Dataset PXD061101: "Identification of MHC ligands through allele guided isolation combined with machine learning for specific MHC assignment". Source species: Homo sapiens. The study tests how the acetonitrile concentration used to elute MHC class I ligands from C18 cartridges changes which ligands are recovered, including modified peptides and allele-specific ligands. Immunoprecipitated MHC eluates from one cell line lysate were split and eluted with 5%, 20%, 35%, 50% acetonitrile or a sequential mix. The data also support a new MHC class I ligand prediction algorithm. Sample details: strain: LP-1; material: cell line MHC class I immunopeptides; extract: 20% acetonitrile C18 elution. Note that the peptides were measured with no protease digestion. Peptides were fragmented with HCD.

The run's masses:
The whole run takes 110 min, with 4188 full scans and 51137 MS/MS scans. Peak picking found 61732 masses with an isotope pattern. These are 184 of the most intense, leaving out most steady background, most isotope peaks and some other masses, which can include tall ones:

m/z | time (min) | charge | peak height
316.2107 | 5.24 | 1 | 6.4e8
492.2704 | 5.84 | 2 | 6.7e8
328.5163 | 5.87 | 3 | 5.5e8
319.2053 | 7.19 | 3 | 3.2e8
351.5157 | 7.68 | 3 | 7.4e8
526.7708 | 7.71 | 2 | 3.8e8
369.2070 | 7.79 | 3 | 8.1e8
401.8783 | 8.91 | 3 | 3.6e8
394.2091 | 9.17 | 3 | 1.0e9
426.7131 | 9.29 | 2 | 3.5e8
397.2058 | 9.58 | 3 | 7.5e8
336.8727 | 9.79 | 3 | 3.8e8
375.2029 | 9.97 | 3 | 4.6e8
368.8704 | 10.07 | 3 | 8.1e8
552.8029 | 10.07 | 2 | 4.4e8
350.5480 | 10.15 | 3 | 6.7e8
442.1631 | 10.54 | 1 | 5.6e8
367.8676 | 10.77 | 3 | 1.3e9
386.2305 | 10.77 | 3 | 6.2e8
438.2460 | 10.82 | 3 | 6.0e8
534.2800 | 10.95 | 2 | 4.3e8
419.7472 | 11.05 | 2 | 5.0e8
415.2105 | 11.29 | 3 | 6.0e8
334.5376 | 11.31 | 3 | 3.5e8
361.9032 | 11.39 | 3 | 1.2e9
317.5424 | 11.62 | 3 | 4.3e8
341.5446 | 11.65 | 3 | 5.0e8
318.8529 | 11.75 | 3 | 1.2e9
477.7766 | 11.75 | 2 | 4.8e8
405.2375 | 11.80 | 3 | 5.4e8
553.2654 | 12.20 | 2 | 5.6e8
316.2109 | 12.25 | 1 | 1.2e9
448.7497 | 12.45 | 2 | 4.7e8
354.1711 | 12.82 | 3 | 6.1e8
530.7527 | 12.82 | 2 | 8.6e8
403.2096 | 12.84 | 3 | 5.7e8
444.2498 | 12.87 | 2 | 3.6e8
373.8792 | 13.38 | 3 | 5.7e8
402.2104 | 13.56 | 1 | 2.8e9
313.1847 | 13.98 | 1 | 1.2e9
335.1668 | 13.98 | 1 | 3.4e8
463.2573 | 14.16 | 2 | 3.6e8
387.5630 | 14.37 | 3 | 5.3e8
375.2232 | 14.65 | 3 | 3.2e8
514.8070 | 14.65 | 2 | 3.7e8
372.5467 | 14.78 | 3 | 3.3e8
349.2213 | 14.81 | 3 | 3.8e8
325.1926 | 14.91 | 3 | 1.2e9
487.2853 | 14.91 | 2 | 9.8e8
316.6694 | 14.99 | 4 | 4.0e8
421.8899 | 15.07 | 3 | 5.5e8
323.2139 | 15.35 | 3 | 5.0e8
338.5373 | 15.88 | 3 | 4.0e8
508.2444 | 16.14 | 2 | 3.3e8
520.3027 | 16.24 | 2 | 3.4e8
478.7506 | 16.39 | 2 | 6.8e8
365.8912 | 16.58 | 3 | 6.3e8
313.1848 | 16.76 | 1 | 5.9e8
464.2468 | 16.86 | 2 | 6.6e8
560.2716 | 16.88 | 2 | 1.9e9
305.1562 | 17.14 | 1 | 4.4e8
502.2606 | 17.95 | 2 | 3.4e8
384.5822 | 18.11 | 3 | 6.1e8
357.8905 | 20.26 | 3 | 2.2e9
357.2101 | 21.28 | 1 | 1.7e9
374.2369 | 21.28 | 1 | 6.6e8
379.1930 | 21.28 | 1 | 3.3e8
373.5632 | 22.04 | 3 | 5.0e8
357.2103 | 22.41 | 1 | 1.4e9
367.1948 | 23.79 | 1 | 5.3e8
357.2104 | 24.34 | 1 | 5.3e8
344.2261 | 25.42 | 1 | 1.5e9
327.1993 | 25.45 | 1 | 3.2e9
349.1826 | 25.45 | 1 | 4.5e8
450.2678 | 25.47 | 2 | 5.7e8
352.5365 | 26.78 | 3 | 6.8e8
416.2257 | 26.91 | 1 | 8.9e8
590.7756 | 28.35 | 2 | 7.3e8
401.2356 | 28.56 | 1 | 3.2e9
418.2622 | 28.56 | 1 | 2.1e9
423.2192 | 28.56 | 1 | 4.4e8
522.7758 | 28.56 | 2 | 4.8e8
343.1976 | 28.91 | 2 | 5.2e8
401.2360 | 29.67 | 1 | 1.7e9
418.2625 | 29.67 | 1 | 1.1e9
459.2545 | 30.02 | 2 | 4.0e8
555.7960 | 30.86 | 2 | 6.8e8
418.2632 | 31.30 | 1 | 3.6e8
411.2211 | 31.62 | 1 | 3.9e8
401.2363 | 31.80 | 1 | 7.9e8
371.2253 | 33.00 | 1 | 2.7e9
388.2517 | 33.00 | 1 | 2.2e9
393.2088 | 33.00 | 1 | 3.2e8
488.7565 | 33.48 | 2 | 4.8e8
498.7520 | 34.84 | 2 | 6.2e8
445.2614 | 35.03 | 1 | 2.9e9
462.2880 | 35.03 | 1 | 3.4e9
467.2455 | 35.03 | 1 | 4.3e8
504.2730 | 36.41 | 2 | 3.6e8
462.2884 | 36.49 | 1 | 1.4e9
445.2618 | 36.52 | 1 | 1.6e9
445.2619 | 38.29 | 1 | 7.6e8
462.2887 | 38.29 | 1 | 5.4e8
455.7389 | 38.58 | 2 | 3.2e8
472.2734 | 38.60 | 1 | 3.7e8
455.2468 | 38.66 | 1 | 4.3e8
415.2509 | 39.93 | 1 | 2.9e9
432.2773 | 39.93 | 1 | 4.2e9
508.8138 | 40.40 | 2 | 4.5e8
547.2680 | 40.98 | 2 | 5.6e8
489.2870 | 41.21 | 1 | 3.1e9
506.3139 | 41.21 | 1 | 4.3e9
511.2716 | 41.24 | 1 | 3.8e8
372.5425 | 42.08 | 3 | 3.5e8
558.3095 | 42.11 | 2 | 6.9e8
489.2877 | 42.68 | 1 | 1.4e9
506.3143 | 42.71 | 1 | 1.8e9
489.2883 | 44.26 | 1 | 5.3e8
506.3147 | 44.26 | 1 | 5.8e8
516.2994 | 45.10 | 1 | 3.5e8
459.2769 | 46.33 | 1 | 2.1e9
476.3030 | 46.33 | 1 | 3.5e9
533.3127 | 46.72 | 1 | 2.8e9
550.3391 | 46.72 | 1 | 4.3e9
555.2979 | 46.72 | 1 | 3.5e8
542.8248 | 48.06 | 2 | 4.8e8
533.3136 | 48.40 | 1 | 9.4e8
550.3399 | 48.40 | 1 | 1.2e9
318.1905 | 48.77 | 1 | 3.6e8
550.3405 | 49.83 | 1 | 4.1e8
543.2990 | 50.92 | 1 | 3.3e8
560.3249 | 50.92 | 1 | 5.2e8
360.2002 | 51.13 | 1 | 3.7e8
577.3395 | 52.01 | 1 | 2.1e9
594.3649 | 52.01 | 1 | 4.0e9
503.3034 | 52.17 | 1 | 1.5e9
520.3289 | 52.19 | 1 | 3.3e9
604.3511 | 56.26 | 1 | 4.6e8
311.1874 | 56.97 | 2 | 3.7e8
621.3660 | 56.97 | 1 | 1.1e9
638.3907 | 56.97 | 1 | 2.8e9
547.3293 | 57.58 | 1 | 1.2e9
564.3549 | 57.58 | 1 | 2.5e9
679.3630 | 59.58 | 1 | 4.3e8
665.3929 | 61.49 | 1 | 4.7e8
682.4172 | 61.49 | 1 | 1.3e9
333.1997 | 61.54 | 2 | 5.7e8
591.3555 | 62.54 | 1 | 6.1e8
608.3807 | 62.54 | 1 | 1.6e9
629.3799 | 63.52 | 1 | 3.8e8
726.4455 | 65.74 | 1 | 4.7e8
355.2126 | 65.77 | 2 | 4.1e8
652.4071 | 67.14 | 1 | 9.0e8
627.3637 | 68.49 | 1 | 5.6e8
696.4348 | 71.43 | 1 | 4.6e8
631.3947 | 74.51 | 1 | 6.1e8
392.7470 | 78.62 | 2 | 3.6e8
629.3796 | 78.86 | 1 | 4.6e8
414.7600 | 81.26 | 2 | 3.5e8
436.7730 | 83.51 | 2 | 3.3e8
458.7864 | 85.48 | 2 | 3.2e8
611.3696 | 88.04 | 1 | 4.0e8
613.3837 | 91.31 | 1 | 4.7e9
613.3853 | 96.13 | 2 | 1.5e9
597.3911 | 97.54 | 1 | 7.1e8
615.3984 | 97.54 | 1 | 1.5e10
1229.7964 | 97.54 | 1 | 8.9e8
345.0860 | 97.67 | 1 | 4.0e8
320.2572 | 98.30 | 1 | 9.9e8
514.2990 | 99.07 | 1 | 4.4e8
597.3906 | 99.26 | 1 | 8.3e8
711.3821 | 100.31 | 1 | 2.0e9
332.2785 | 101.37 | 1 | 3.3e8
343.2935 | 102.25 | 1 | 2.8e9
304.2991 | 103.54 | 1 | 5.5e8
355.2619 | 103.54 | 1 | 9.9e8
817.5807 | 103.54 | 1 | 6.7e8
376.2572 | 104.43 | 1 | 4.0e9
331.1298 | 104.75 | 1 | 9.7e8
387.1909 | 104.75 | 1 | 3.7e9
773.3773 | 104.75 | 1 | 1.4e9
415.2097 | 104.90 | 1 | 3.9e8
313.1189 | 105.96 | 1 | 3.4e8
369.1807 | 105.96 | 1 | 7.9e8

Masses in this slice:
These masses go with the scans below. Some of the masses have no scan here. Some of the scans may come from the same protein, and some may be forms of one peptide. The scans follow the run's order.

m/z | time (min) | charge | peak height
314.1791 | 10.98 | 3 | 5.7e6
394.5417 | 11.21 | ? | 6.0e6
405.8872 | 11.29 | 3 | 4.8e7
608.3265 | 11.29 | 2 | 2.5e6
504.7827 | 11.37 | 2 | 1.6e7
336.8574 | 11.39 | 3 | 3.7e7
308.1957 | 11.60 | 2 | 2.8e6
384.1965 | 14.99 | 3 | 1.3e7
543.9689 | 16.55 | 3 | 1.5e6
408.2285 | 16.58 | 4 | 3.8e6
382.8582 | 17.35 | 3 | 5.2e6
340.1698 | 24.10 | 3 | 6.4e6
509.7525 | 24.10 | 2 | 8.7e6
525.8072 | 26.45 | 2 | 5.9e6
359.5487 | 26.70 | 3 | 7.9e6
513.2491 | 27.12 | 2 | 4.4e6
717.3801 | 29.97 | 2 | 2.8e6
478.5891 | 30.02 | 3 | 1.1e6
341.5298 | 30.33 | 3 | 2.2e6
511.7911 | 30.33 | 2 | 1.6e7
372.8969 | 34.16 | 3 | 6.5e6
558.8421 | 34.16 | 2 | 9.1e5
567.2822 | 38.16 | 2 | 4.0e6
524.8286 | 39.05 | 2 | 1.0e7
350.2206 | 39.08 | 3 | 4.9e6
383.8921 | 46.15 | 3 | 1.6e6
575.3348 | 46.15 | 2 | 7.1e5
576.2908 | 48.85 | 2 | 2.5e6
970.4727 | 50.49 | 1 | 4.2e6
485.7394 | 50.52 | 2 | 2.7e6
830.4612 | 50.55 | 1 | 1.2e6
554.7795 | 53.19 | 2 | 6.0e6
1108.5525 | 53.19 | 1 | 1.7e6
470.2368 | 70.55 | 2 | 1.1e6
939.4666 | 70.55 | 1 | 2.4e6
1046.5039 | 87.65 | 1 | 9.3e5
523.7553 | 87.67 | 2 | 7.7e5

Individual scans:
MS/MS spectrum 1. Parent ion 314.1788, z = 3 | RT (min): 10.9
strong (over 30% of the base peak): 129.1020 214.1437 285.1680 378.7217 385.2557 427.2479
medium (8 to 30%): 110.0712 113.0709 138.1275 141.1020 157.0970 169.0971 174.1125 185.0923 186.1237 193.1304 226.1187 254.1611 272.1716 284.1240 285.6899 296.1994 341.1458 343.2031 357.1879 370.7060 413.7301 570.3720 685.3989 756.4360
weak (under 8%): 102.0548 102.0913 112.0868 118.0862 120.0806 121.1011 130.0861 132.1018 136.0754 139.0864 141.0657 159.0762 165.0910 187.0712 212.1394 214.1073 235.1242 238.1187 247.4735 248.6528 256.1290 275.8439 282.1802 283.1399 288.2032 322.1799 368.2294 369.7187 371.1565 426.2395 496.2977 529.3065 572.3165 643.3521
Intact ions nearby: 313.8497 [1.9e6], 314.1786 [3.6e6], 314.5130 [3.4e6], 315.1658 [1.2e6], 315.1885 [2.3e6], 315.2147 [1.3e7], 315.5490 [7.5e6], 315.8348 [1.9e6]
Candidate peptides:
  SPADGKPRL - 0.99
From: Ankyrin-3 (ANK3, Q12955)
Peak annotations:
* 112.0868 = Imm-R-NH3
* 132.1018 = y1
* 141.1020 = int(PA-CO)
* 157.0970 = a2
* 159.0762 = int(AD-CO)
* 169.0971 = int(PA)
* 185.0923 = b2
* 186.1237 = int(GK)
* 187.0712 = int(AD)
* 193.1304 = y3++
* 238.1187 = b3-H2O
* 254.1611 = int(PR)
* 256.1290 = b3
* 284.1240 = int(PAD)
* 285.1680 = y8+++
* 285.6899 = y5++
* 288.2032 = y2
* 341.1458 = int(PADG)
* 343.2031 = y6++
* 368.2294 = y3-NH3
* 369.7187 = y7-H2O++
* 371.1565 = b4
* 378.7217 = y7++
* 385.2557 = y3
* 427.2479 = y8++
* 570.3720 = y5
* 685.3989 = y6
* 756.4360 = y7

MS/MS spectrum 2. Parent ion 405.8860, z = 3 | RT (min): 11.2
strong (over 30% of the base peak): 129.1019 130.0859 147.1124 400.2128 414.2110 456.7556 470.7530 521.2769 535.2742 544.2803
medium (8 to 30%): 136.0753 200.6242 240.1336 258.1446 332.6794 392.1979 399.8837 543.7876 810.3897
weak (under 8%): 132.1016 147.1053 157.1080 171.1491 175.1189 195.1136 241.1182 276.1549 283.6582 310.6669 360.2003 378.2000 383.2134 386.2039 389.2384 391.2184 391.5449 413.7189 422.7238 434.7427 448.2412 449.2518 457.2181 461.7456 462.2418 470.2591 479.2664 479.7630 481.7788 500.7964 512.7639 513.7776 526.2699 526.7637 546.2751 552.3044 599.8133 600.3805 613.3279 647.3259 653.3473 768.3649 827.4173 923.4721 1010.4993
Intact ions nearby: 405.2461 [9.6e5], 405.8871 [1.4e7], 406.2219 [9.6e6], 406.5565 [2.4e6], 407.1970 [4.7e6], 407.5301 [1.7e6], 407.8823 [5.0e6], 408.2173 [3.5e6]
Candidate peptides:
  RSRYTYLEK - 0.98
From: Ubiquitin carboxyl-terminal hydrolase 7 (USP7, Q93009)
Peak annotations:
* 129.1019 = y1-H2O
* 130.0859 = y1-NH3
* 136.0753 = Imm-Y
* 147.1124 = y1
* 200.6242 = b3++
* 258.1446 = y2-H2O
* 276.1549 = y2
* 332.6794 = b5++
* 378.2000 = int(TYL)
* 383.2134 = b3-NH3
* 389.2384 = y3
* 399.8837 = p-H2O+++
* 400.2128 = p-NH3+++
* 414.2110 = b6++
* 461.7456 = b7-H2O++
* 462.2418 = b7-NH3++
* 470.7530 = b7++
* 526.2699 = b8-H2O++
* 526.7637 = b8-NH3++
* 535.2742 = b8++
* 546.2751 = b4-NH3
* 552.3044 = y4
* 647.3259 = b5-NH3
* 653.3473 = y5
* 810.3897 = b6-NH3
* 827.4173 = b6
* 923.4721 = b7-NH3

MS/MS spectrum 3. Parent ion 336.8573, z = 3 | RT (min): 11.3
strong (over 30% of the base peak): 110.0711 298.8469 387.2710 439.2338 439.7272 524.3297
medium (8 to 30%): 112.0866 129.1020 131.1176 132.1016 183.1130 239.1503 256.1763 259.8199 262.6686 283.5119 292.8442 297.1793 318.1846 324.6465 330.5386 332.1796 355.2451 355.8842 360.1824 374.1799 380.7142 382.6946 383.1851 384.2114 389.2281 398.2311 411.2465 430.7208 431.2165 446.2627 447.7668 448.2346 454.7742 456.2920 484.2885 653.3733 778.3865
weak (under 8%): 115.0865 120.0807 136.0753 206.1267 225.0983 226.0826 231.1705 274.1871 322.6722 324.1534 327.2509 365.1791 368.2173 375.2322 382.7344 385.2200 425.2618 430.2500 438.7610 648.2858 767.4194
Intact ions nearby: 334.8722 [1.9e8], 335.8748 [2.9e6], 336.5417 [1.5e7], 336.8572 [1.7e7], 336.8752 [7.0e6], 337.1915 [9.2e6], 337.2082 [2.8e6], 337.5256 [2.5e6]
Candidate peptides:
  LQNEHRVL - 0.99
From: Protein DGCR6 (DGCR6, Q14129) (or a close relative)
Peak annotations:
* 110.0711 = Imm-H
* 112.0866 = Imm-R-NH3
* 132.1016 = y1
* 231.1705 = y2
* 256.1763 = int(RV)
* 262.6686 = y4++
* 318.1846 = y5-H2O++
* 384.2114 = y6++
* 387.2710 = y3
* 430.7208 = b7-NH3++
* 439.2338 = b7++
* 439.7272 = y7-NH3++
* 448.2346 = y7++
* 524.3297 = y4
* 653.3733 = y5
* 767.4194 = y6
* 778.3865 = b6

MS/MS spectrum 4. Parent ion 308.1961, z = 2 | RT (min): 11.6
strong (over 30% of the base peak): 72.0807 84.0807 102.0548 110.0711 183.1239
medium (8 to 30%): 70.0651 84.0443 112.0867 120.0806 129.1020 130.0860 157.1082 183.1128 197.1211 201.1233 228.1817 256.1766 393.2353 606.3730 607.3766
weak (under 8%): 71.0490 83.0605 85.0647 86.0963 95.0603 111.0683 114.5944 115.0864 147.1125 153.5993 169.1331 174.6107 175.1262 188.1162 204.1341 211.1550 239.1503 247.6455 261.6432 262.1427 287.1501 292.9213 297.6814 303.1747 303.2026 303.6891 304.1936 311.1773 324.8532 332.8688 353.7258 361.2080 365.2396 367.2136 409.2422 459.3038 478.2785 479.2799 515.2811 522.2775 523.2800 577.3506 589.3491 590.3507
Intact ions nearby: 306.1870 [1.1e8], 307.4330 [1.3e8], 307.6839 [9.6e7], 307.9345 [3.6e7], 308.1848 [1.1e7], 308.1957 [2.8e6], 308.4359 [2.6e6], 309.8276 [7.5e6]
Candidate peptides: no reliable match

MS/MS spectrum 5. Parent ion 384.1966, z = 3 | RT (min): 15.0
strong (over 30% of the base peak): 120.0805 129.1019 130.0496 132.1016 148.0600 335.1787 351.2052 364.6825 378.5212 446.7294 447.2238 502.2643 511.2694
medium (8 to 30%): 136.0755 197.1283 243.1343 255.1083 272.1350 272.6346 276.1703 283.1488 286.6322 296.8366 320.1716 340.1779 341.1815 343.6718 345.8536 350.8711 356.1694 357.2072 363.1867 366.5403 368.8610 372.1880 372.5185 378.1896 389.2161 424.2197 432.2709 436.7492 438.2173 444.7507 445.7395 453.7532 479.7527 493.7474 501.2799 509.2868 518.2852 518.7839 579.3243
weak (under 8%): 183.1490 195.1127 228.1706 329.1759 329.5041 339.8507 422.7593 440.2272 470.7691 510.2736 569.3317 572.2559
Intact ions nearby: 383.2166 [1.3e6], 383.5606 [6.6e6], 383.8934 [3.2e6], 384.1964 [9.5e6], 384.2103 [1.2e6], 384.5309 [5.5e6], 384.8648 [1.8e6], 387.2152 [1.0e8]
Candidate peptides:
  DRYHRFKE - 0.98
From: Spectrin alpha chain, non-erythrocytic 1 (SPTAN1, Q13813)
Peak annotations:
* 120.0805 = Imm-F
* 130.0496 = y1-H2O
* 136.0755 = Imm-Y
* 148.0600 = y1
* 255.1083 = b2-NH3
* 272.1350 = b2
* 286.6322 = b4++
* 345.8536 = y7+++
* 356.1694 = b5-NH3++
* 364.6825 = b5++
* 378.1896 = p-H2O+++
* 378.5212 = p-NH3+++
* 432.2709 = int(RFK)
* 438.2173 = b6++
* 440.2272 = y6++
* 493.7474 = b7-NH3++
* 502.2643 = b7++
* 569.3317 = int(HRFK)
* 572.2559 = b4
* 579.3243 = y4

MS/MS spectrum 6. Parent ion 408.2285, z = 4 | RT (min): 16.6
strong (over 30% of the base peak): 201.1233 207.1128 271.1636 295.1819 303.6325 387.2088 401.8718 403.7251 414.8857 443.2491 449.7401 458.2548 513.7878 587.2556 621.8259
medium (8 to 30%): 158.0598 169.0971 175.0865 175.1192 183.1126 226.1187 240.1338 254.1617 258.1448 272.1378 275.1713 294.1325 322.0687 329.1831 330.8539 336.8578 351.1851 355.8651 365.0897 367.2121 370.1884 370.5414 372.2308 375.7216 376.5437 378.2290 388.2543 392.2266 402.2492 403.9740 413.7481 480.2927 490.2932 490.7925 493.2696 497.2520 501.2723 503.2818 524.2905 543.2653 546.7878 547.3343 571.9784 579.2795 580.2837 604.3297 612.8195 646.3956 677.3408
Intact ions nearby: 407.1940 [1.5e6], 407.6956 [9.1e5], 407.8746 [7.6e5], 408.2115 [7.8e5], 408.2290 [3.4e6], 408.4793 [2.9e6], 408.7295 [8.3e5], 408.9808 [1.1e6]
Candidate peptides:
  RIRDLEDKTDIQK - 0.99
From: Janus kinase and microtubule-interacting protein 2 (JAKMIP2, Q96AA8)
Peak annotations:
* 258.1448 = y2-NH3
* 271.1636 = b4++
* 275.1713 = y2
* 376.5437 = b9+++
* 388.2543 = y3
* 392.2266 = b6++
* 403.7251 = p-H2O++++
* 403.9740 = p-NH3++++
* 414.8857 = b10+++
* 449.7401 = b7++
* 503.2818 = y4
* 513.7878 = b8++
* 524.2905 = b4-NH3
* 604.3297 = y5
* 612.8195 = b10-H2O++
* 621.8259 = b10++

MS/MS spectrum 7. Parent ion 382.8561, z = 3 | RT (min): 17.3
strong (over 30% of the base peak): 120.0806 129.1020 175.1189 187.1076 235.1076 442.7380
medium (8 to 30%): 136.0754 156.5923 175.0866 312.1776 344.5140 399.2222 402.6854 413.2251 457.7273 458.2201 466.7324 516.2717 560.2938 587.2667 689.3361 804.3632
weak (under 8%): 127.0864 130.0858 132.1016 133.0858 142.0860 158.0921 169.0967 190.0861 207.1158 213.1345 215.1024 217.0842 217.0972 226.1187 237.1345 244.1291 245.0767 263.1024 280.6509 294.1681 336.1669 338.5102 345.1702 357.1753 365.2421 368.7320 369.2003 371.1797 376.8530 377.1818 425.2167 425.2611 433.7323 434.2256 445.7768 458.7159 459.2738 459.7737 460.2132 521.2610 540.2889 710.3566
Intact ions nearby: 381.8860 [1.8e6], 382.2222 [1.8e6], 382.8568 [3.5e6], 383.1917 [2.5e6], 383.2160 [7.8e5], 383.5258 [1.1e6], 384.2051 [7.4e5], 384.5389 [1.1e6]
Candidate peptides:
  DVKDEFTHR - 0.99
From: H(+)/Cl(-) exchange transporter 4 (CLCN4, P51793)
Peak annotations:
* 120.0806 = Imm-F
* 156.5923 = y2++
* 158.0921 = y1-NH3
* 175.1189 = y1
* 187.1076 = a2
* 207.1158 = y3++
* 215.1024 = b2
* 244.1291 = int(KD)
* 245.0767 = int(DE)
* 280.6509 = y4++
* 294.1681 = y2-H2O
* 312.1776 = y2
* 336.1669 = y5-H2O++
* 344.5140 = y8+++
* 345.1702 = y5++
* 376.8530 = p-H2O+++
* 377.1818 = p-NH3+++
* 402.6854 = y6++
* 413.2251 = y3
* 457.7273 = y7-H2O++
* 458.2201 = b4
* 466.7324 = y7++
* 516.2717 = y8++
* 560.2938 = y4
* 587.2667 = b5
* 689.3361 = y5
* 804.3632 = y6

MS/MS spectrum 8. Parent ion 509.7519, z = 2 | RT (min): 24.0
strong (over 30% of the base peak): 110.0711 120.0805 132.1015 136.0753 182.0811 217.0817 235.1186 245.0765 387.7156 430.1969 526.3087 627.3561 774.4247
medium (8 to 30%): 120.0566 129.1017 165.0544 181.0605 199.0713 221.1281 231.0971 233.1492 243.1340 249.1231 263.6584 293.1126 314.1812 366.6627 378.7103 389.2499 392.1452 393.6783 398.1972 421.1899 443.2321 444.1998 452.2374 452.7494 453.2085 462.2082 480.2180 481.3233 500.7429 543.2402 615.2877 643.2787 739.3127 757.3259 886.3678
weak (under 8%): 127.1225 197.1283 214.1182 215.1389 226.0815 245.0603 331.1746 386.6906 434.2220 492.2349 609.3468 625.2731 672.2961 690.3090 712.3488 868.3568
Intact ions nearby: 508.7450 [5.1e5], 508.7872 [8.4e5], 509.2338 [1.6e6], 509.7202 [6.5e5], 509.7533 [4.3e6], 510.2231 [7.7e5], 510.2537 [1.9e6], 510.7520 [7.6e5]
Candidate peptides:
  DEFTHRTL - 0.99
From: H(+)/Cl(-) exchange transporter 4 (CLCN4, P51793)
Peak annotations:
* 110.0711 = Imm-H
* 120.0805 = Imm-F
* 132.1015 = y1
* 215.1389 = y2-H2O
* 217.0817 = a2
* 221.1281 = int(FT-CO)
* 233.1492 = y2
* 245.0765 = b2
* 249.1231 = int(FT)
* 263.6584 = y4++
* 314.1812 = y5++
* 378.7103 = y6-H2O++
* 387.7156 = y6++
* 389.2499 = y3
* 392.1452 = b3
* 393.6783 = b6++
* 443.2321 = y7-H2O++
* 444.1998 = b7++
* 452.2374 = y7++
* 500.7429 = p-H2O++
* 526.3087 = y4
* 609.3468 = y5-H2O
* 627.3561 = y5
* 774.4247 = y6

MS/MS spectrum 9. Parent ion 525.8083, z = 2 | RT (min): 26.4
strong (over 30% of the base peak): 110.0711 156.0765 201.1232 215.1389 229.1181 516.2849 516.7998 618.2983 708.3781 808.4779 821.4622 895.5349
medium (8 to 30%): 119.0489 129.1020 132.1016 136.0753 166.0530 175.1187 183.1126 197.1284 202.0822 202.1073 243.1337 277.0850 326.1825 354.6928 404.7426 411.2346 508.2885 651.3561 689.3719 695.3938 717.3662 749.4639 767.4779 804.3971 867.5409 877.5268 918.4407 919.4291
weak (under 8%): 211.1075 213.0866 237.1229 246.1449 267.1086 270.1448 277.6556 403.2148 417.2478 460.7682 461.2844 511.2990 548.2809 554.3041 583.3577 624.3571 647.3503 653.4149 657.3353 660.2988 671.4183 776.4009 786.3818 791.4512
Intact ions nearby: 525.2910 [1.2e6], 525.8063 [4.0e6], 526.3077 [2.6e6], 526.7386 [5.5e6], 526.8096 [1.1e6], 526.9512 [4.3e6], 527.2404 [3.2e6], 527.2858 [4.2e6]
Candidate peptides:
  EIIARIAQH - 0.99
From: Atos homolog protein A (ATOSA, Q32MH5)
Peak annotations:
* 110.0711 = Imm-H
* 156.0765 = y1
* 215.1389 = a2
* 243.1337 = b2
* 267.1086 = y2-NH3
* 404.7426 = y7++
* 461.2844 = y8++
* 516.7998 = p-H2O++
* 583.3577 = b5
* 624.3571 = y5
* 695.3938 = y6
* 749.4639 = b7-H2O
* 767.4779 = b7
* 791.4512 = y7-NH3
* 808.4779 = y7
* 867.5409 = a8
* 877.5268 = b8-H2O
* 895.5349 = b8

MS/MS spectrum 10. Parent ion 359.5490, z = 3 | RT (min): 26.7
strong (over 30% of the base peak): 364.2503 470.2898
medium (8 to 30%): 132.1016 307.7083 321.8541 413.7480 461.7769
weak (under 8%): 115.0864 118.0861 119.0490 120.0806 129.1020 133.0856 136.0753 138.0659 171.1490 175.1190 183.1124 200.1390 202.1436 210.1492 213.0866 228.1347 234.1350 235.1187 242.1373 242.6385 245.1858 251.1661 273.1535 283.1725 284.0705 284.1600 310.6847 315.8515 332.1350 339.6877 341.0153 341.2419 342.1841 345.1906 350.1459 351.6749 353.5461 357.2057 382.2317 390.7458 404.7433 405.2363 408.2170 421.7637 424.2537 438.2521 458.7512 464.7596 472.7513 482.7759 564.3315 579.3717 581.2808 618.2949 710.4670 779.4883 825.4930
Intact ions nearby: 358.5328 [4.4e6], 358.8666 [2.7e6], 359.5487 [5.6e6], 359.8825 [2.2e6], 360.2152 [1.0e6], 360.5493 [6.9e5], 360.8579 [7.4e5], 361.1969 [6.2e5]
Candidate peptides:
  HPDGRRLLL - 0.99
From: Plexin-C1 (PLXNC1, O60486)
Peak annotations:
* 132.1016 = y1
* 213.0866 = int(PD)
* 235.1187 = b2
* 245.1858 = y2
* 332.1350 = b3-H2O
* 350.1459 = b3
* 351.6749 = b6-NH3++
* 353.5461 = p-H2O+++
* 364.2503 = y6++
* 408.2170 = b7-NH3++
* 421.7637 = y7++
* 461.7769 = y8-NH3++
* 464.7596 = b8-NH3++
* 470.2898 = y8++
* 710.4670 = y6-NH3
* 825.4930 = y7-NH3

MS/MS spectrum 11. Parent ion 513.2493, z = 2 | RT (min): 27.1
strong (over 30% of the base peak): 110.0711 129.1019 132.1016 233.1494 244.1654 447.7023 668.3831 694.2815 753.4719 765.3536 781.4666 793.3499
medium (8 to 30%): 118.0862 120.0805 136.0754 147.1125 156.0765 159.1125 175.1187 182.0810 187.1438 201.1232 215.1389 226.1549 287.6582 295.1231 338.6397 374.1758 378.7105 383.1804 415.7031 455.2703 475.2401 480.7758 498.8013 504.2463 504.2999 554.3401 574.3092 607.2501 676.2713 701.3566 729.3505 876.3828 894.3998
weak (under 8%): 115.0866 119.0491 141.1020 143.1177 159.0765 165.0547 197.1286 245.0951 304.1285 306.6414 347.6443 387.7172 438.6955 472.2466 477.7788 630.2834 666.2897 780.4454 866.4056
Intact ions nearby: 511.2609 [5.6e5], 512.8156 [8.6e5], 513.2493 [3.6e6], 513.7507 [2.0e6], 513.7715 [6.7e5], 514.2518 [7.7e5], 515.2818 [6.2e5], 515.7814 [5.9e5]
Candidate peptides:
  DRTSM(ox)SVTL - 0.98
From: Inositol polyphosphate 4-phosphatase type II (INPP4B, O15327)
Peak annotations:
* 132.1016 = y1
* 215.1389 = y2-H2O
* 233.1494 = y2
* 295.1231 = b5-H2O++
* 304.1285 = b5++
* 338.6397 = b6-H2O++
* 347.6443 = b6++
* 438.6955 = b8-H2O++
* 447.7023 = b8++
* 504.2463 = p-H2O++
* 607.2501 = b5
* 630.2834 = b6-CH4SO
* 666.2897 = a6
* 676.2713 = b6-H2O
* 694.2815 = b6
* 729.3505 = b7-CH4SO
* 765.3536 = a7
* 793.3499 = b7
* 866.4056 = a8
* 876.3828 = b8-H2O
* 894.3998 = b8

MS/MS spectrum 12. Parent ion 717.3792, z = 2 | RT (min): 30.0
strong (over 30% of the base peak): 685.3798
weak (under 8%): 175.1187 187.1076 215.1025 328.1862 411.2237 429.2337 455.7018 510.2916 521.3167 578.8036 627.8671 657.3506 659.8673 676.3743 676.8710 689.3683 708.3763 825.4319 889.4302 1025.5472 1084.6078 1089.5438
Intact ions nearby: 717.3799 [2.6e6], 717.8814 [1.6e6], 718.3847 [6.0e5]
Candidate peptides:
  DVITVSNGGRIM(ox)R - 0.90
From: ER membrane protein complex subunit 1 (EMC1, Q8N766)
Peak annotations:
* 175.1187 = y1
* 187.1076 = a2
* 215.1025 = b2
* 328.1862 = b3
* 411.2237 = b4-H2O
* 429.2337 = b4
* 510.2916 = b5-H2O
* 627.8671 = y12-CH4SO++
* 659.8673 = y12++
* 685.3798 = p-CH4SO++
* 708.3763 = p-H2O++
* 889.4302 = y8-NH3
* 1089.5438 = y10-NH3

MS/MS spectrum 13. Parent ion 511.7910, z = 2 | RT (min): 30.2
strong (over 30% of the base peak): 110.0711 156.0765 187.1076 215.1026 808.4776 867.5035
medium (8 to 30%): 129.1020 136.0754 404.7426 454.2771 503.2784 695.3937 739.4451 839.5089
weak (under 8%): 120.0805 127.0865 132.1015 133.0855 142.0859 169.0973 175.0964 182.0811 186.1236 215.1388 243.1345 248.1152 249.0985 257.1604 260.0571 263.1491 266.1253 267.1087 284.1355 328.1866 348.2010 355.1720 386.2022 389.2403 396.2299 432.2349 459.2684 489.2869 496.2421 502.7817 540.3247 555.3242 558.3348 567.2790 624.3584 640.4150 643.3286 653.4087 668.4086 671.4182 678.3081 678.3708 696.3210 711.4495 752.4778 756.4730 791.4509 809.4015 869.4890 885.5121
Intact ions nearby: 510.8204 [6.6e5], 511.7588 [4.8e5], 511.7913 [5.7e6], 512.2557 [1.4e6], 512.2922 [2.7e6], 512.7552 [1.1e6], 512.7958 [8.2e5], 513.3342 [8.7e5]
Candidate peptides:
  DVIARIAQH - 0.99
From: Atos homolog protein A (ATOSA, Q32MH5)
Peak annotations:
* 110.0711 = Imm-H
* 156.0765 = y1
* 187.1076 = a2
* 215.1026 = b2
* 266.1253 = y2-H2O
* 267.1087 = y2-NH3
* 284.1355 = y2
* 328.1866 = b3
* 348.2010 = y6++
* 355.1720 = y3
* 396.2299 = y7-NH3++
* 404.7426 = y7++
* 454.2771 = y8++
* 502.7817 = p-H2O++
* 503.2784 = p-NH3++
* 555.3242 = b5
* 624.3584 = y5
* 640.4150 = a6
* 668.4086 = b6
* 678.3708 = y6-NH3
* 695.3937 = y6
* 711.4495 = a7
* 739.4451 = b7
* 791.4509 = y7-NH3
* 808.4776 = y7
* 839.5089 = a8
* 867.5035 = b8

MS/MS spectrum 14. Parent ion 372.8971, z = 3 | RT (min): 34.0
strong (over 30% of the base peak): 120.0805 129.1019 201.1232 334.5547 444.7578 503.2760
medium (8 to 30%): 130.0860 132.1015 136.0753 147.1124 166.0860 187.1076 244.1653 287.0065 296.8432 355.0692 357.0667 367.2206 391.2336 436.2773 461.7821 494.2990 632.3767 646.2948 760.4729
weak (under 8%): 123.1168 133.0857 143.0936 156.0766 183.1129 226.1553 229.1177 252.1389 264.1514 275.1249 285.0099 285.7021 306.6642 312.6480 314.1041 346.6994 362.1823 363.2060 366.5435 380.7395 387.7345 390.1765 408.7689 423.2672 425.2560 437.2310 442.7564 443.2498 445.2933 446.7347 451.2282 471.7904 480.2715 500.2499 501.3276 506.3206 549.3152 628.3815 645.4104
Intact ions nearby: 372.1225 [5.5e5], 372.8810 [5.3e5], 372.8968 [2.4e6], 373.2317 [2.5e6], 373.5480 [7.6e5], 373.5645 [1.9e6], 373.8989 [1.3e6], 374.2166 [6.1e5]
Candidate peptides:
  DLKKIQFPK - 0.99
From: Histone acetyltransferase KAT5 (KAT5, Q92993)
Peak annotations:
* 120.0805 = Imm-F
* 129.1019 = y1-H2O
* 130.0860 = y1-NH3
* 147.1124 = y1
* 201.1232 = a2
* 226.1553 = y2-H2O
* 229.1177 = b2
* 244.1653 = y2
* 334.5547 = y8+++
* 367.2206 = p-NH3+++
* 380.7395 = y6++
* 391.2336 = y3
* 436.2773 = y7-NH3++
* 501.3276 = y8++
* 632.3767 = y5
* 760.4729 = y6

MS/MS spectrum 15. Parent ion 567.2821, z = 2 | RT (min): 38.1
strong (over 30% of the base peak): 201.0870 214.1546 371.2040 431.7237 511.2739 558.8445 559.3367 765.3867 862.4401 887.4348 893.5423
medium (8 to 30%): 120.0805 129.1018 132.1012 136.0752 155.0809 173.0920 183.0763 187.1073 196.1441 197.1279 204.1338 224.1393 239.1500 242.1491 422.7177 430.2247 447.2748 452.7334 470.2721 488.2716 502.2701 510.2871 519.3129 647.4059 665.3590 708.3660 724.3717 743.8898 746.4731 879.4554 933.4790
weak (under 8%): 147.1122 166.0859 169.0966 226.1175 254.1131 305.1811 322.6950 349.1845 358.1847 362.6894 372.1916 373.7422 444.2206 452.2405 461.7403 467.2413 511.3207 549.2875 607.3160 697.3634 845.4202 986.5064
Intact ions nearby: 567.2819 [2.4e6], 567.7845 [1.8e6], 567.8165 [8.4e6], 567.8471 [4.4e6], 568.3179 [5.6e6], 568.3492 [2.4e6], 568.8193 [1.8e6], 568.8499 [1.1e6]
Candidate peptides:
  EAAPGTIRGDF - 0.99
From: Nucleoside diphosphate kinase, mitochondrial (NME4, O00746)
Peak annotations:
* 120.0805 = Imm-F
* 166.0859 = y1
* 173.0920 = a2
* 183.0763 = b2-H2O
* 201.0870 = b2
* 226.1175 = int(APG)
* 254.1131 = b3-H2O
* 422.7177 = y8-H2O++
* 431.7237 = y8++
* 467.2413 = y9++
* 607.3160 = y5
* 708.3660 = y6
* 765.3867 = y7
* 845.4202 = y8-NH3
* 862.4401 = y8
* 933.4790 = y9
* 986.5064 = y10-H2O

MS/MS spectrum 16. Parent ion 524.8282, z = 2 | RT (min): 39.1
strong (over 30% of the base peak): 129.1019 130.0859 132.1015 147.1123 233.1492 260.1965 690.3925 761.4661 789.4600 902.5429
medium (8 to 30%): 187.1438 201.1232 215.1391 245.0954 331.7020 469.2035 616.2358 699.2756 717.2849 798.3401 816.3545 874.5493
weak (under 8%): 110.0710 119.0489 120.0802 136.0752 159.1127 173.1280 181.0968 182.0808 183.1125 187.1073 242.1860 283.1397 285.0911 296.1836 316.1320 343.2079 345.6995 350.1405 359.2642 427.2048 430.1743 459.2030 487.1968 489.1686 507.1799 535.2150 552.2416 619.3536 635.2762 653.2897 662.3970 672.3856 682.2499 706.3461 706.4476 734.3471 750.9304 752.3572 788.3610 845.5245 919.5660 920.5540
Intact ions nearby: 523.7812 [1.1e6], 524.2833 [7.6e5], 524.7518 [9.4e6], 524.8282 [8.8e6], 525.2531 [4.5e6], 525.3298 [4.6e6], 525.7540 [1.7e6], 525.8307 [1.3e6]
Candidate peptides:
  SVRYIAVLK - 0.99
From: ER membrane protein complex subunit 1 (EMC1, Q8N766)
Peak annotations:
* 129.1019 = y1-H2O
* 130.0859 = y1-NH3
* 136.0752 = Imm-Y
* 147.1123 = y1
* 159.1127 = a2
* 187.1073 = b2
* 242.1860 = y2-H2O
* 260.1965 = y2
* 343.2079 = b3
* 345.6995 = b6++
* 359.2642 = y3
* 619.3536 = b5
* 662.3970 = a6
* 672.3856 = b6-H2O
* 690.3925 = b6
* 706.4476 = y6
* 761.4661 = a7
* 789.4600 = b7
* 845.5245 = y7-NH3
* 874.5493 = a8
* 902.5429 = b8

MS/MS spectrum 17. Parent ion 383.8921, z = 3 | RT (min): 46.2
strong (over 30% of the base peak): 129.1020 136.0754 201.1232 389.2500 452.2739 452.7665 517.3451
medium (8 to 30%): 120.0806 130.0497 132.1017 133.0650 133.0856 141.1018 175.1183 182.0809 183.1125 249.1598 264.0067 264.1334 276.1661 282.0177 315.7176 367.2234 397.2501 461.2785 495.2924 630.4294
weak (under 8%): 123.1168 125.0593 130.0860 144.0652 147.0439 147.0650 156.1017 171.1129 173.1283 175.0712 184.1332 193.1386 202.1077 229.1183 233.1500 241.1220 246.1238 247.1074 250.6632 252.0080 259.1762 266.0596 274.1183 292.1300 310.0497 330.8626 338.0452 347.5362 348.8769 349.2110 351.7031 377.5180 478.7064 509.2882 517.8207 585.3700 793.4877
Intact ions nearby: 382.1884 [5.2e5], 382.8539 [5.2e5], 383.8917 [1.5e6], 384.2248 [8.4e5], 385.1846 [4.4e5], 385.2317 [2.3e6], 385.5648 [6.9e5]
Candidate peptides:
  DLQYIKITR - 0.99
From: Metal transporter CNNM4 (CNNM4, Q6P4Q7)
Peak annotations:
* 136.0754 = Imm-Y
* 175.1183 = y1
* 201.1232 = a2
* 229.1183 = b2
* 250.6632 = y4-NH3++
* 259.1762 = y4++
* 264.1334 = int(QY-CO)
* 276.1661 = y2
* 292.1300 = int(QY)
* 315.7176 = y5++
* 389.2500 = y3
* 397.2501 = y6++
* 452.2739 = y7-H2O++
* 452.7665 = y7-NH3++
* 461.2785 = y7++
* 517.3451 = y4
* 517.8207 = y8++
* 630.4294 = y5
* 793.4877 = y6

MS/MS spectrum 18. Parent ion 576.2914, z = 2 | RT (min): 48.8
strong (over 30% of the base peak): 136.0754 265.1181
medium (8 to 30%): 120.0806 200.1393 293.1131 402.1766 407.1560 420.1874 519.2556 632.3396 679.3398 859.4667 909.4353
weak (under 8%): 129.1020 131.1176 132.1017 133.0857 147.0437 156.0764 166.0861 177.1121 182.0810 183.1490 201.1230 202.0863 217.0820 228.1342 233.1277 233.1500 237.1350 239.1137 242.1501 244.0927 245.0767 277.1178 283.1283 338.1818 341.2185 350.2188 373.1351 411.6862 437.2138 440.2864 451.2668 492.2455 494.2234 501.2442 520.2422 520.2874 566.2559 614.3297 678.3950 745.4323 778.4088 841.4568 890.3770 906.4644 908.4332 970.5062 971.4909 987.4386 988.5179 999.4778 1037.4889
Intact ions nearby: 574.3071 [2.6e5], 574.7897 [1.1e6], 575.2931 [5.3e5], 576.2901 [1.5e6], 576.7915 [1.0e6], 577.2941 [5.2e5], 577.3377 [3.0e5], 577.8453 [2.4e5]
Candidate peptides:
  YENIIVHTY - 0.99
From: EF-hand calcium-binding domain-containing protein 7 (EFCAB7, A8K855)
Peak annotations:
* 136.0754 = Imm-Y
* 182.0810 = y1
* 200.1393 = int(NI-CO)
* 228.1342 = int(NI)
* 237.1350 = int(VH)
* 239.1137 = int(HT)
* 244.0927 = int(EN)
* 265.1181 = a2
* 283.1283 = y2
* 293.1131 = b2
* 338.1818 = int(VHT)
* 341.2185 = int(NII)
* 350.2188 = int(IVH)
* 402.1766 = y3-H2O
* 407.1560 = b3
* 420.1874 = y3
* 440.2864 = int(NIIV)
* 451.2668 = int(IVHT)
* 492.2455 = a4
* 501.2442 = y4-H2O
* 519.2556 = y4
* 520.2422 = b4
* 614.3297 = y5-H2O
* 632.3396 = y5
* 841.4568 = y7-H2O
* 859.4667 = y7
* 970.5062 = b8
* 971.4909 = y8-NH3
* 988.5179 = y8

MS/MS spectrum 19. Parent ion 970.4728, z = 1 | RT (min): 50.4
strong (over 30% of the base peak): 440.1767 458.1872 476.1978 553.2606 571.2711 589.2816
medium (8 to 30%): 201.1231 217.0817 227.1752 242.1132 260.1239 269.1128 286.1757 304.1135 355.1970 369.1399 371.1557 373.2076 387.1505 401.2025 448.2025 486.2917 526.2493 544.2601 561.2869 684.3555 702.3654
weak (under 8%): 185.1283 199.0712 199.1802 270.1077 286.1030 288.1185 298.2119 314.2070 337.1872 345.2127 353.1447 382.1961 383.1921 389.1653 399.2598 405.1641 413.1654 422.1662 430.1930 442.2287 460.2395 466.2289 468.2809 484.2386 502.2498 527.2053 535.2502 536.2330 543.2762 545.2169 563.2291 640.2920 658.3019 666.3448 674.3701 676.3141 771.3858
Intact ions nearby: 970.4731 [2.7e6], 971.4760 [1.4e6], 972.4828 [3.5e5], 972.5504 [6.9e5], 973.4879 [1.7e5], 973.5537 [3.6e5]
Candidate peptides:
  SESTAIISY - 0.99
From: Protein-lysine N-methyltransferase EEF2KMT (EEF2KMT, Q96G04)
Peak annotations:
* 185.1283 = int(AI)
* 199.1802 = int(II-CO)
* 201.1231 = int(IS)
* 217.0817 = b2
* 227.1752 = int(II)
* 242.1132 = int(STA-H2O)
* 260.1239 = int(STA)
* 269.1128 = y2
* 286.1757 = int(TAI)
* 298.2119 = int(AII)
* 304.1135 = b3
* 314.2070 = int(IIS)
* 373.2076 = int(STAI)
* 382.1961 = y3
* 387.1505 = b4-H2O
* 389.1653 = int(ESTA)
* 399.2598 = int(TAII)
* 405.1641 = b4
* 448.2025 = a5
* 458.1872 = b5-H2O
* 476.1978 = b5
* 561.2869 = a6
* 571.2711 = b6-H2O
* 589.2816 = b6
* 674.3701 = a7
* 684.3555 = b7-H2O
* 702.3654 = b7
* 771.3858 = b8-H2O

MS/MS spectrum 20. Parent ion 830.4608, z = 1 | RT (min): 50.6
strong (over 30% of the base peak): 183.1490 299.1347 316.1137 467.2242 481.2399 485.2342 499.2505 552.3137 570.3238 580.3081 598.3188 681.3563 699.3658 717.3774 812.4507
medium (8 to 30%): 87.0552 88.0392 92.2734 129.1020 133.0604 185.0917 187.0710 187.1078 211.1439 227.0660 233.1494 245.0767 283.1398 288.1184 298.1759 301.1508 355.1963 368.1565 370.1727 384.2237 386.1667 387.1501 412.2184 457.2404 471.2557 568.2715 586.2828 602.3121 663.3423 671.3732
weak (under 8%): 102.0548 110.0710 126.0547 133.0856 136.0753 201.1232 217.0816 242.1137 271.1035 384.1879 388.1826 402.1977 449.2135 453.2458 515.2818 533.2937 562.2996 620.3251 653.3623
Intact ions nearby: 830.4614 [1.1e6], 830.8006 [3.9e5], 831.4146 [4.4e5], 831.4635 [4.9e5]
Candidate peptides:
  LPSGGSVTL - 0.99
From: Protein-lysine N-methyltransferase EEF2KMT (EEF2KMT, Q96G04)
Peak annotations:
* 183.1490 = a2
* 185.0917 = int(PS)
* 187.1078 = int(SV)
* 201.1232 = int(VT)
* 211.1439 = b2
* 233.1494 = y2
* 242.1137 = int(PSG)
* 298.1759 = b3
* 299.1347 = int(PSGG)
* 301.1508 = int(GGSV)
* 355.1963 = b4
* 384.2237 = a5
* 386.1667 = int(PSGGS)
* 412.2184 = b5
* 471.2557 = a6
* 481.2399 = b6-H2O
* 485.2342 = int(PSGGSV)
* 499.2505 = b6
* 515.2818 = y6-H2O
* 533.2937 = y6
* 570.3238 = a7
* 580.3081 = b7-H2O
* 598.3188 = b7
* 602.3121 = y7-H2O
* 620.3251 = y7
* 671.3732 = a8
* 681.3563 = b8-H2O
* 699.3658 = b8
* 717.3774 = y8
* 812.4507 = p-H2O

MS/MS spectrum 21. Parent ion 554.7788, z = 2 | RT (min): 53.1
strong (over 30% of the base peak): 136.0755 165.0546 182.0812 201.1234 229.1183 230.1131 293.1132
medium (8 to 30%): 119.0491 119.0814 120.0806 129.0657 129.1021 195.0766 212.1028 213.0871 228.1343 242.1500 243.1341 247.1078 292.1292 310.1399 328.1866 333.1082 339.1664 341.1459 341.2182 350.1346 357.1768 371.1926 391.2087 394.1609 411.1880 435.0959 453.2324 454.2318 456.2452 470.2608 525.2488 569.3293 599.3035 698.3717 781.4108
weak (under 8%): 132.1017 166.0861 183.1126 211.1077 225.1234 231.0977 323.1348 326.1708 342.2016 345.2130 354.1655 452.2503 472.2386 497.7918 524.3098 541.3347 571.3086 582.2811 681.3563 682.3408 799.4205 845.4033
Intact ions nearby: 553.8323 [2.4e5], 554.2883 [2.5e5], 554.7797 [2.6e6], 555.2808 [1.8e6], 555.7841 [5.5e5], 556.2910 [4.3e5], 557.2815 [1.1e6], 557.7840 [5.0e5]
Candidate peptides:
  VEVQLETQY - 0.98
From: Protein orai-2 (ORAI2, Q96SN7)
Peak annotations:
* 136.0755 = Imm-Y
* 182.0812 = y1
* 201.1234 = a2
* 211.1077 = b2-H2O
* 212.1028 = int(TQ-H2O)
* 213.0871 = int(ET-H2O)
* 225.1234 = int(LE-H2O)
* 228.1343 = int(VQ)
* 229.1183 = b2
* 230.1131 = int(TQ)
* 231.0977 = int(ET)
* 242.1500 = int(QL)
* 243.1341 = int(LE)
* 292.1292 = y2-H2O
* 293.1132 = y2-NH3
* 310.1399 = y2
* 328.1866 = b3
* 339.1664 = int(EVQ-H2O)
* 341.2182 = int(VQL)
* 357.1768 = int(EVQ)
* 371.1926 = int(QLE)
* 394.1609 = y3-NH3
* 411.1880 = y3
* 456.2452 = b4
* 470.2608 = int(EVQL)
* 472.2386 = int(QLET)
* 541.3347 = a5
* 569.3293 = b5
* 698.3717 = b6
* 781.4108 = b7-H2O
* 799.4205 = b7

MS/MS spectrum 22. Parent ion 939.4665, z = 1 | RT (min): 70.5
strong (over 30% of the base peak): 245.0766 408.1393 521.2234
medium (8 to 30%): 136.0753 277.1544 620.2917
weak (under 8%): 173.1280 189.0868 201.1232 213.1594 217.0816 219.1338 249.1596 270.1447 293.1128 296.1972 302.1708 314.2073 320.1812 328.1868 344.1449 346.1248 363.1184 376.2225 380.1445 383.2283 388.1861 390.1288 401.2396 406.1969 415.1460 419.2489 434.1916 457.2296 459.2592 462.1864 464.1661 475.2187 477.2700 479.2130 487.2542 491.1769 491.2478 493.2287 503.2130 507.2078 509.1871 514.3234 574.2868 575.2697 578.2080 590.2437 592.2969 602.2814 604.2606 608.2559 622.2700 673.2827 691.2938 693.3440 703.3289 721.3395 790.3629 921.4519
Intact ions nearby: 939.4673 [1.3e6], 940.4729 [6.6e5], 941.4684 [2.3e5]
Candidate peptides:
  DEYLVTSI - 0.99
From: Phosphatidylinositol-3,5-bisphosphate 3-phosphatase MTMR4 (MTMR4, Q9NYA4)
Peak annotations:
* 136.0753 = Imm-Y
* 189.0868 = int(TS)
* 201.1232 = y2-H2O
* 213.1594 = int(LV)
* 217.0816 = a2
* 219.1338 = y2
* 245.0766 = b2
* 249.1596 = int(YL-CO)
* 277.1544 = int(YL)
* 293.1128 = int(EY)
* 296.1972 = int(LVT-H2O)
* 302.1708 = y3-H2O
* 314.2073 = int(LVT)
* 320.1812 = y3
* 376.2225 = int(YLV)
* 380.1445 = a3
* 388.1861 = int(EYL-H2O)
* 401.2396 = y4-H2O
* 406.1969 = int(EYL)
* 408.1393 = b3
* 419.2489 = y4
* 477.2700 = int(YLVT)
* 493.2287 = a4
* 503.2130 = b4-H2O
* 514.3234 = y5-H2O
* 521.2234 = b4
* 592.2969 = a5
* 602.2814 = b5-H2O
* 620.2917 = b5
* 693.3440 = a6
* 703.3289 = b6-H2O
* 721.3395 = b6
* 790.3629 = b7-H2O
* 921.4519 = p-H2O

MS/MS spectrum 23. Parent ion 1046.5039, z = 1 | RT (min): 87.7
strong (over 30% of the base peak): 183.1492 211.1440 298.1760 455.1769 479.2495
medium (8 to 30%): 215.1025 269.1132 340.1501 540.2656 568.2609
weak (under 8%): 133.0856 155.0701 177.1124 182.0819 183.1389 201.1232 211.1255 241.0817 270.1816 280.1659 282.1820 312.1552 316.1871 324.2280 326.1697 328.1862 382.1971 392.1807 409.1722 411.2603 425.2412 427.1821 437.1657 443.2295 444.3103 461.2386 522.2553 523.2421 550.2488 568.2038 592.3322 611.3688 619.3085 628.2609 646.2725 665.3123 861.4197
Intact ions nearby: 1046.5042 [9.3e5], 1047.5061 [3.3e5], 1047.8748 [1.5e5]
Candidate peptides:
  (pyro)-QEVDLPISY - 0.99
From: Microtubule-associated protein 1B (MAP1B, P46821)
Peak annotations:
* 182.0819 = y1
* 183.1492 = int(LP-CO)
* 201.1232 = int(IS)
* 211.1440 = int(LP)
* 215.1025 = int(VD)
* 241.0817 = b2
* 269.1132 = y2
* 280.1659 = int(PIS-H2O)
* 298.1760 = int(PIS)
* 312.1552 = a3
* 324.2280 = int(LPI)
* 326.1697 = int(DLP)
* 328.1862 = int(VDL)
* 340.1501 = b3
* 382.1971 = y3
* 411.2603 = int(LPIS)
* 425.2412 = int(VDLP)
* 427.1821 = a4
* 437.1657 = b4-H2O
* 455.1769 = b4
* 461.2386 = y4-H2O
* 479.2495 = y4
* 540.2656 = a5
* 550.2488 = b5-H2O
* 568.2609 = b5
* 592.3322 = y5
* 665.3123 = b6

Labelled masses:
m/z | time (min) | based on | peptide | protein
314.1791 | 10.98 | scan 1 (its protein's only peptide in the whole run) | SPADGKPRL | ANK3 (rests on one peptide)
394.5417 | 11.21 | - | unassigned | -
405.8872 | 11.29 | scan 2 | RSRYTYLEK | USP7
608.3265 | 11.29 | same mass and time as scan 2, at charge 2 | RSRYTYLEK | USP7
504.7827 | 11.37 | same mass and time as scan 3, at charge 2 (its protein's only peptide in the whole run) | LQNEHRVL | DGCR6 (or a close relative) (rests on one peptide)
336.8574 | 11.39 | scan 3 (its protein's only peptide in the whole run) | LQNEHRVL | DGCR6 (or a close relative) (rests on one peptide)
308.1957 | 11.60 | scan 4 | unassigned | -
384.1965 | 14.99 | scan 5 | DRYHRFKE | SPTAN1
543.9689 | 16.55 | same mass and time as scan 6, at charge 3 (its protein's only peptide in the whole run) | RIRDLEDKTDIQK | JAKMIP2 (rests on one peptide)
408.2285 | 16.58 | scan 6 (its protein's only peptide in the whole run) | RIRDLEDKTDIQK | JAKMIP2 (rests on one peptide)
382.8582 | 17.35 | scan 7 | DVKDEFTHR | CLCN4
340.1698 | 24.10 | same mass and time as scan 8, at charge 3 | DEFTHRTL | CLCN4
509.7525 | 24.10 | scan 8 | DEFTHRTL | CLCN4
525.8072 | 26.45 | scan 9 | EIIARIAQH | ATOSA
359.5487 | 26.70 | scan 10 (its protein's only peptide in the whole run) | HPDGRRLLL | PLXNC1 (rests on one peptide)
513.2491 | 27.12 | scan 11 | DRTSM(ox)SVTL | INPP4B
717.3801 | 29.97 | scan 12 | DVITVSNGGRIM(ox)R | EMC1
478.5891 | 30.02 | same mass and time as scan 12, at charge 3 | DVITVSNGGRIM(ox)R | EMC1
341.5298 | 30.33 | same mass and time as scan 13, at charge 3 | DVIARIAQH | ATOSA
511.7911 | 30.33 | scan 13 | DVIARIAQH | ATOSA
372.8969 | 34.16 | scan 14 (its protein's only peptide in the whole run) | DLKKIQFPK | KAT5 (rests on one peptide)
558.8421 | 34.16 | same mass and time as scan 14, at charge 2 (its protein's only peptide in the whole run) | DLKKIQFPK | KAT5 (rests on one peptide)
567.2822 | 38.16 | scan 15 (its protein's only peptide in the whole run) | EAAPGTIRGDF | NME4 (rests on one peptide)
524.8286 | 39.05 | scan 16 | SVRYIAVLK | EMC1
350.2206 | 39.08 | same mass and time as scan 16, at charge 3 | SVRYIAVLK | EMC1
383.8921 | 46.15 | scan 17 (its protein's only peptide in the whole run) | DLQYIKITR | CNNM4 (rests on one peptide)
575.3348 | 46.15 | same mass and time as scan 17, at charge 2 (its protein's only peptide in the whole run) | DLQYIKITR | CNNM4 (rests on one peptide)
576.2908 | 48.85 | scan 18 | YENIIVHTY | EFCAB7
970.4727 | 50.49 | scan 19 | SESTAIISY | EEF2KMT
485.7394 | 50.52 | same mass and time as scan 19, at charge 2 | SESTAIISY | EEF2KMT
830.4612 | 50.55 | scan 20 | LPSGGSVTL | EEF2KMT
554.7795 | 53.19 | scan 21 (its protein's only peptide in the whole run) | VEVQLETQY | ORAI2 (rests on one peptide)
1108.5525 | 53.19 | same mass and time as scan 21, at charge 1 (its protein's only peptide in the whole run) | VEVQLETQY | ORAI2 (rests on one peptide)
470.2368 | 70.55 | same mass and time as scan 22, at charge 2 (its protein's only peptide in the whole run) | DEYLVTSI | MTMR4 (rests on one peptide)
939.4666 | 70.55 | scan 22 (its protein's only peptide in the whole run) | DEYLVTSI | MTMR4 (rests on one peptide)
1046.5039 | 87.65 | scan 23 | (pyro)-QEVDLPISY | MAP1B
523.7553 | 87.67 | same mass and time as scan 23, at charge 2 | (pyro)-QEVDLPISY | MAP1B

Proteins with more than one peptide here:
- Scans 7 and 8: 2 peptides of H(+)/Cl(-) exchange transporter 4 (CLCN4, P51793). These scans cover residues 585-595 of its 760 residues.
- Scans 9 and 13: 2 peptides of Atos homolog protein A (ATOSA, Q32MH5). These scans cover residues 372-380 and 484-492 of its 1076 residues.
- Scans 12 and 16: 2 peptides of ER membrane protein complex subunit 1 (EMC1, Q8N766). These scans cover residues 96-108 and 139-147 of its 993 residues.
- Scans 19 and 20: 2 peptides of Protein-lysine N-methyltransferase EEF2KMT (EEF2KMT, Q96G04). These scans cover residues 114-131 of its 330 residues.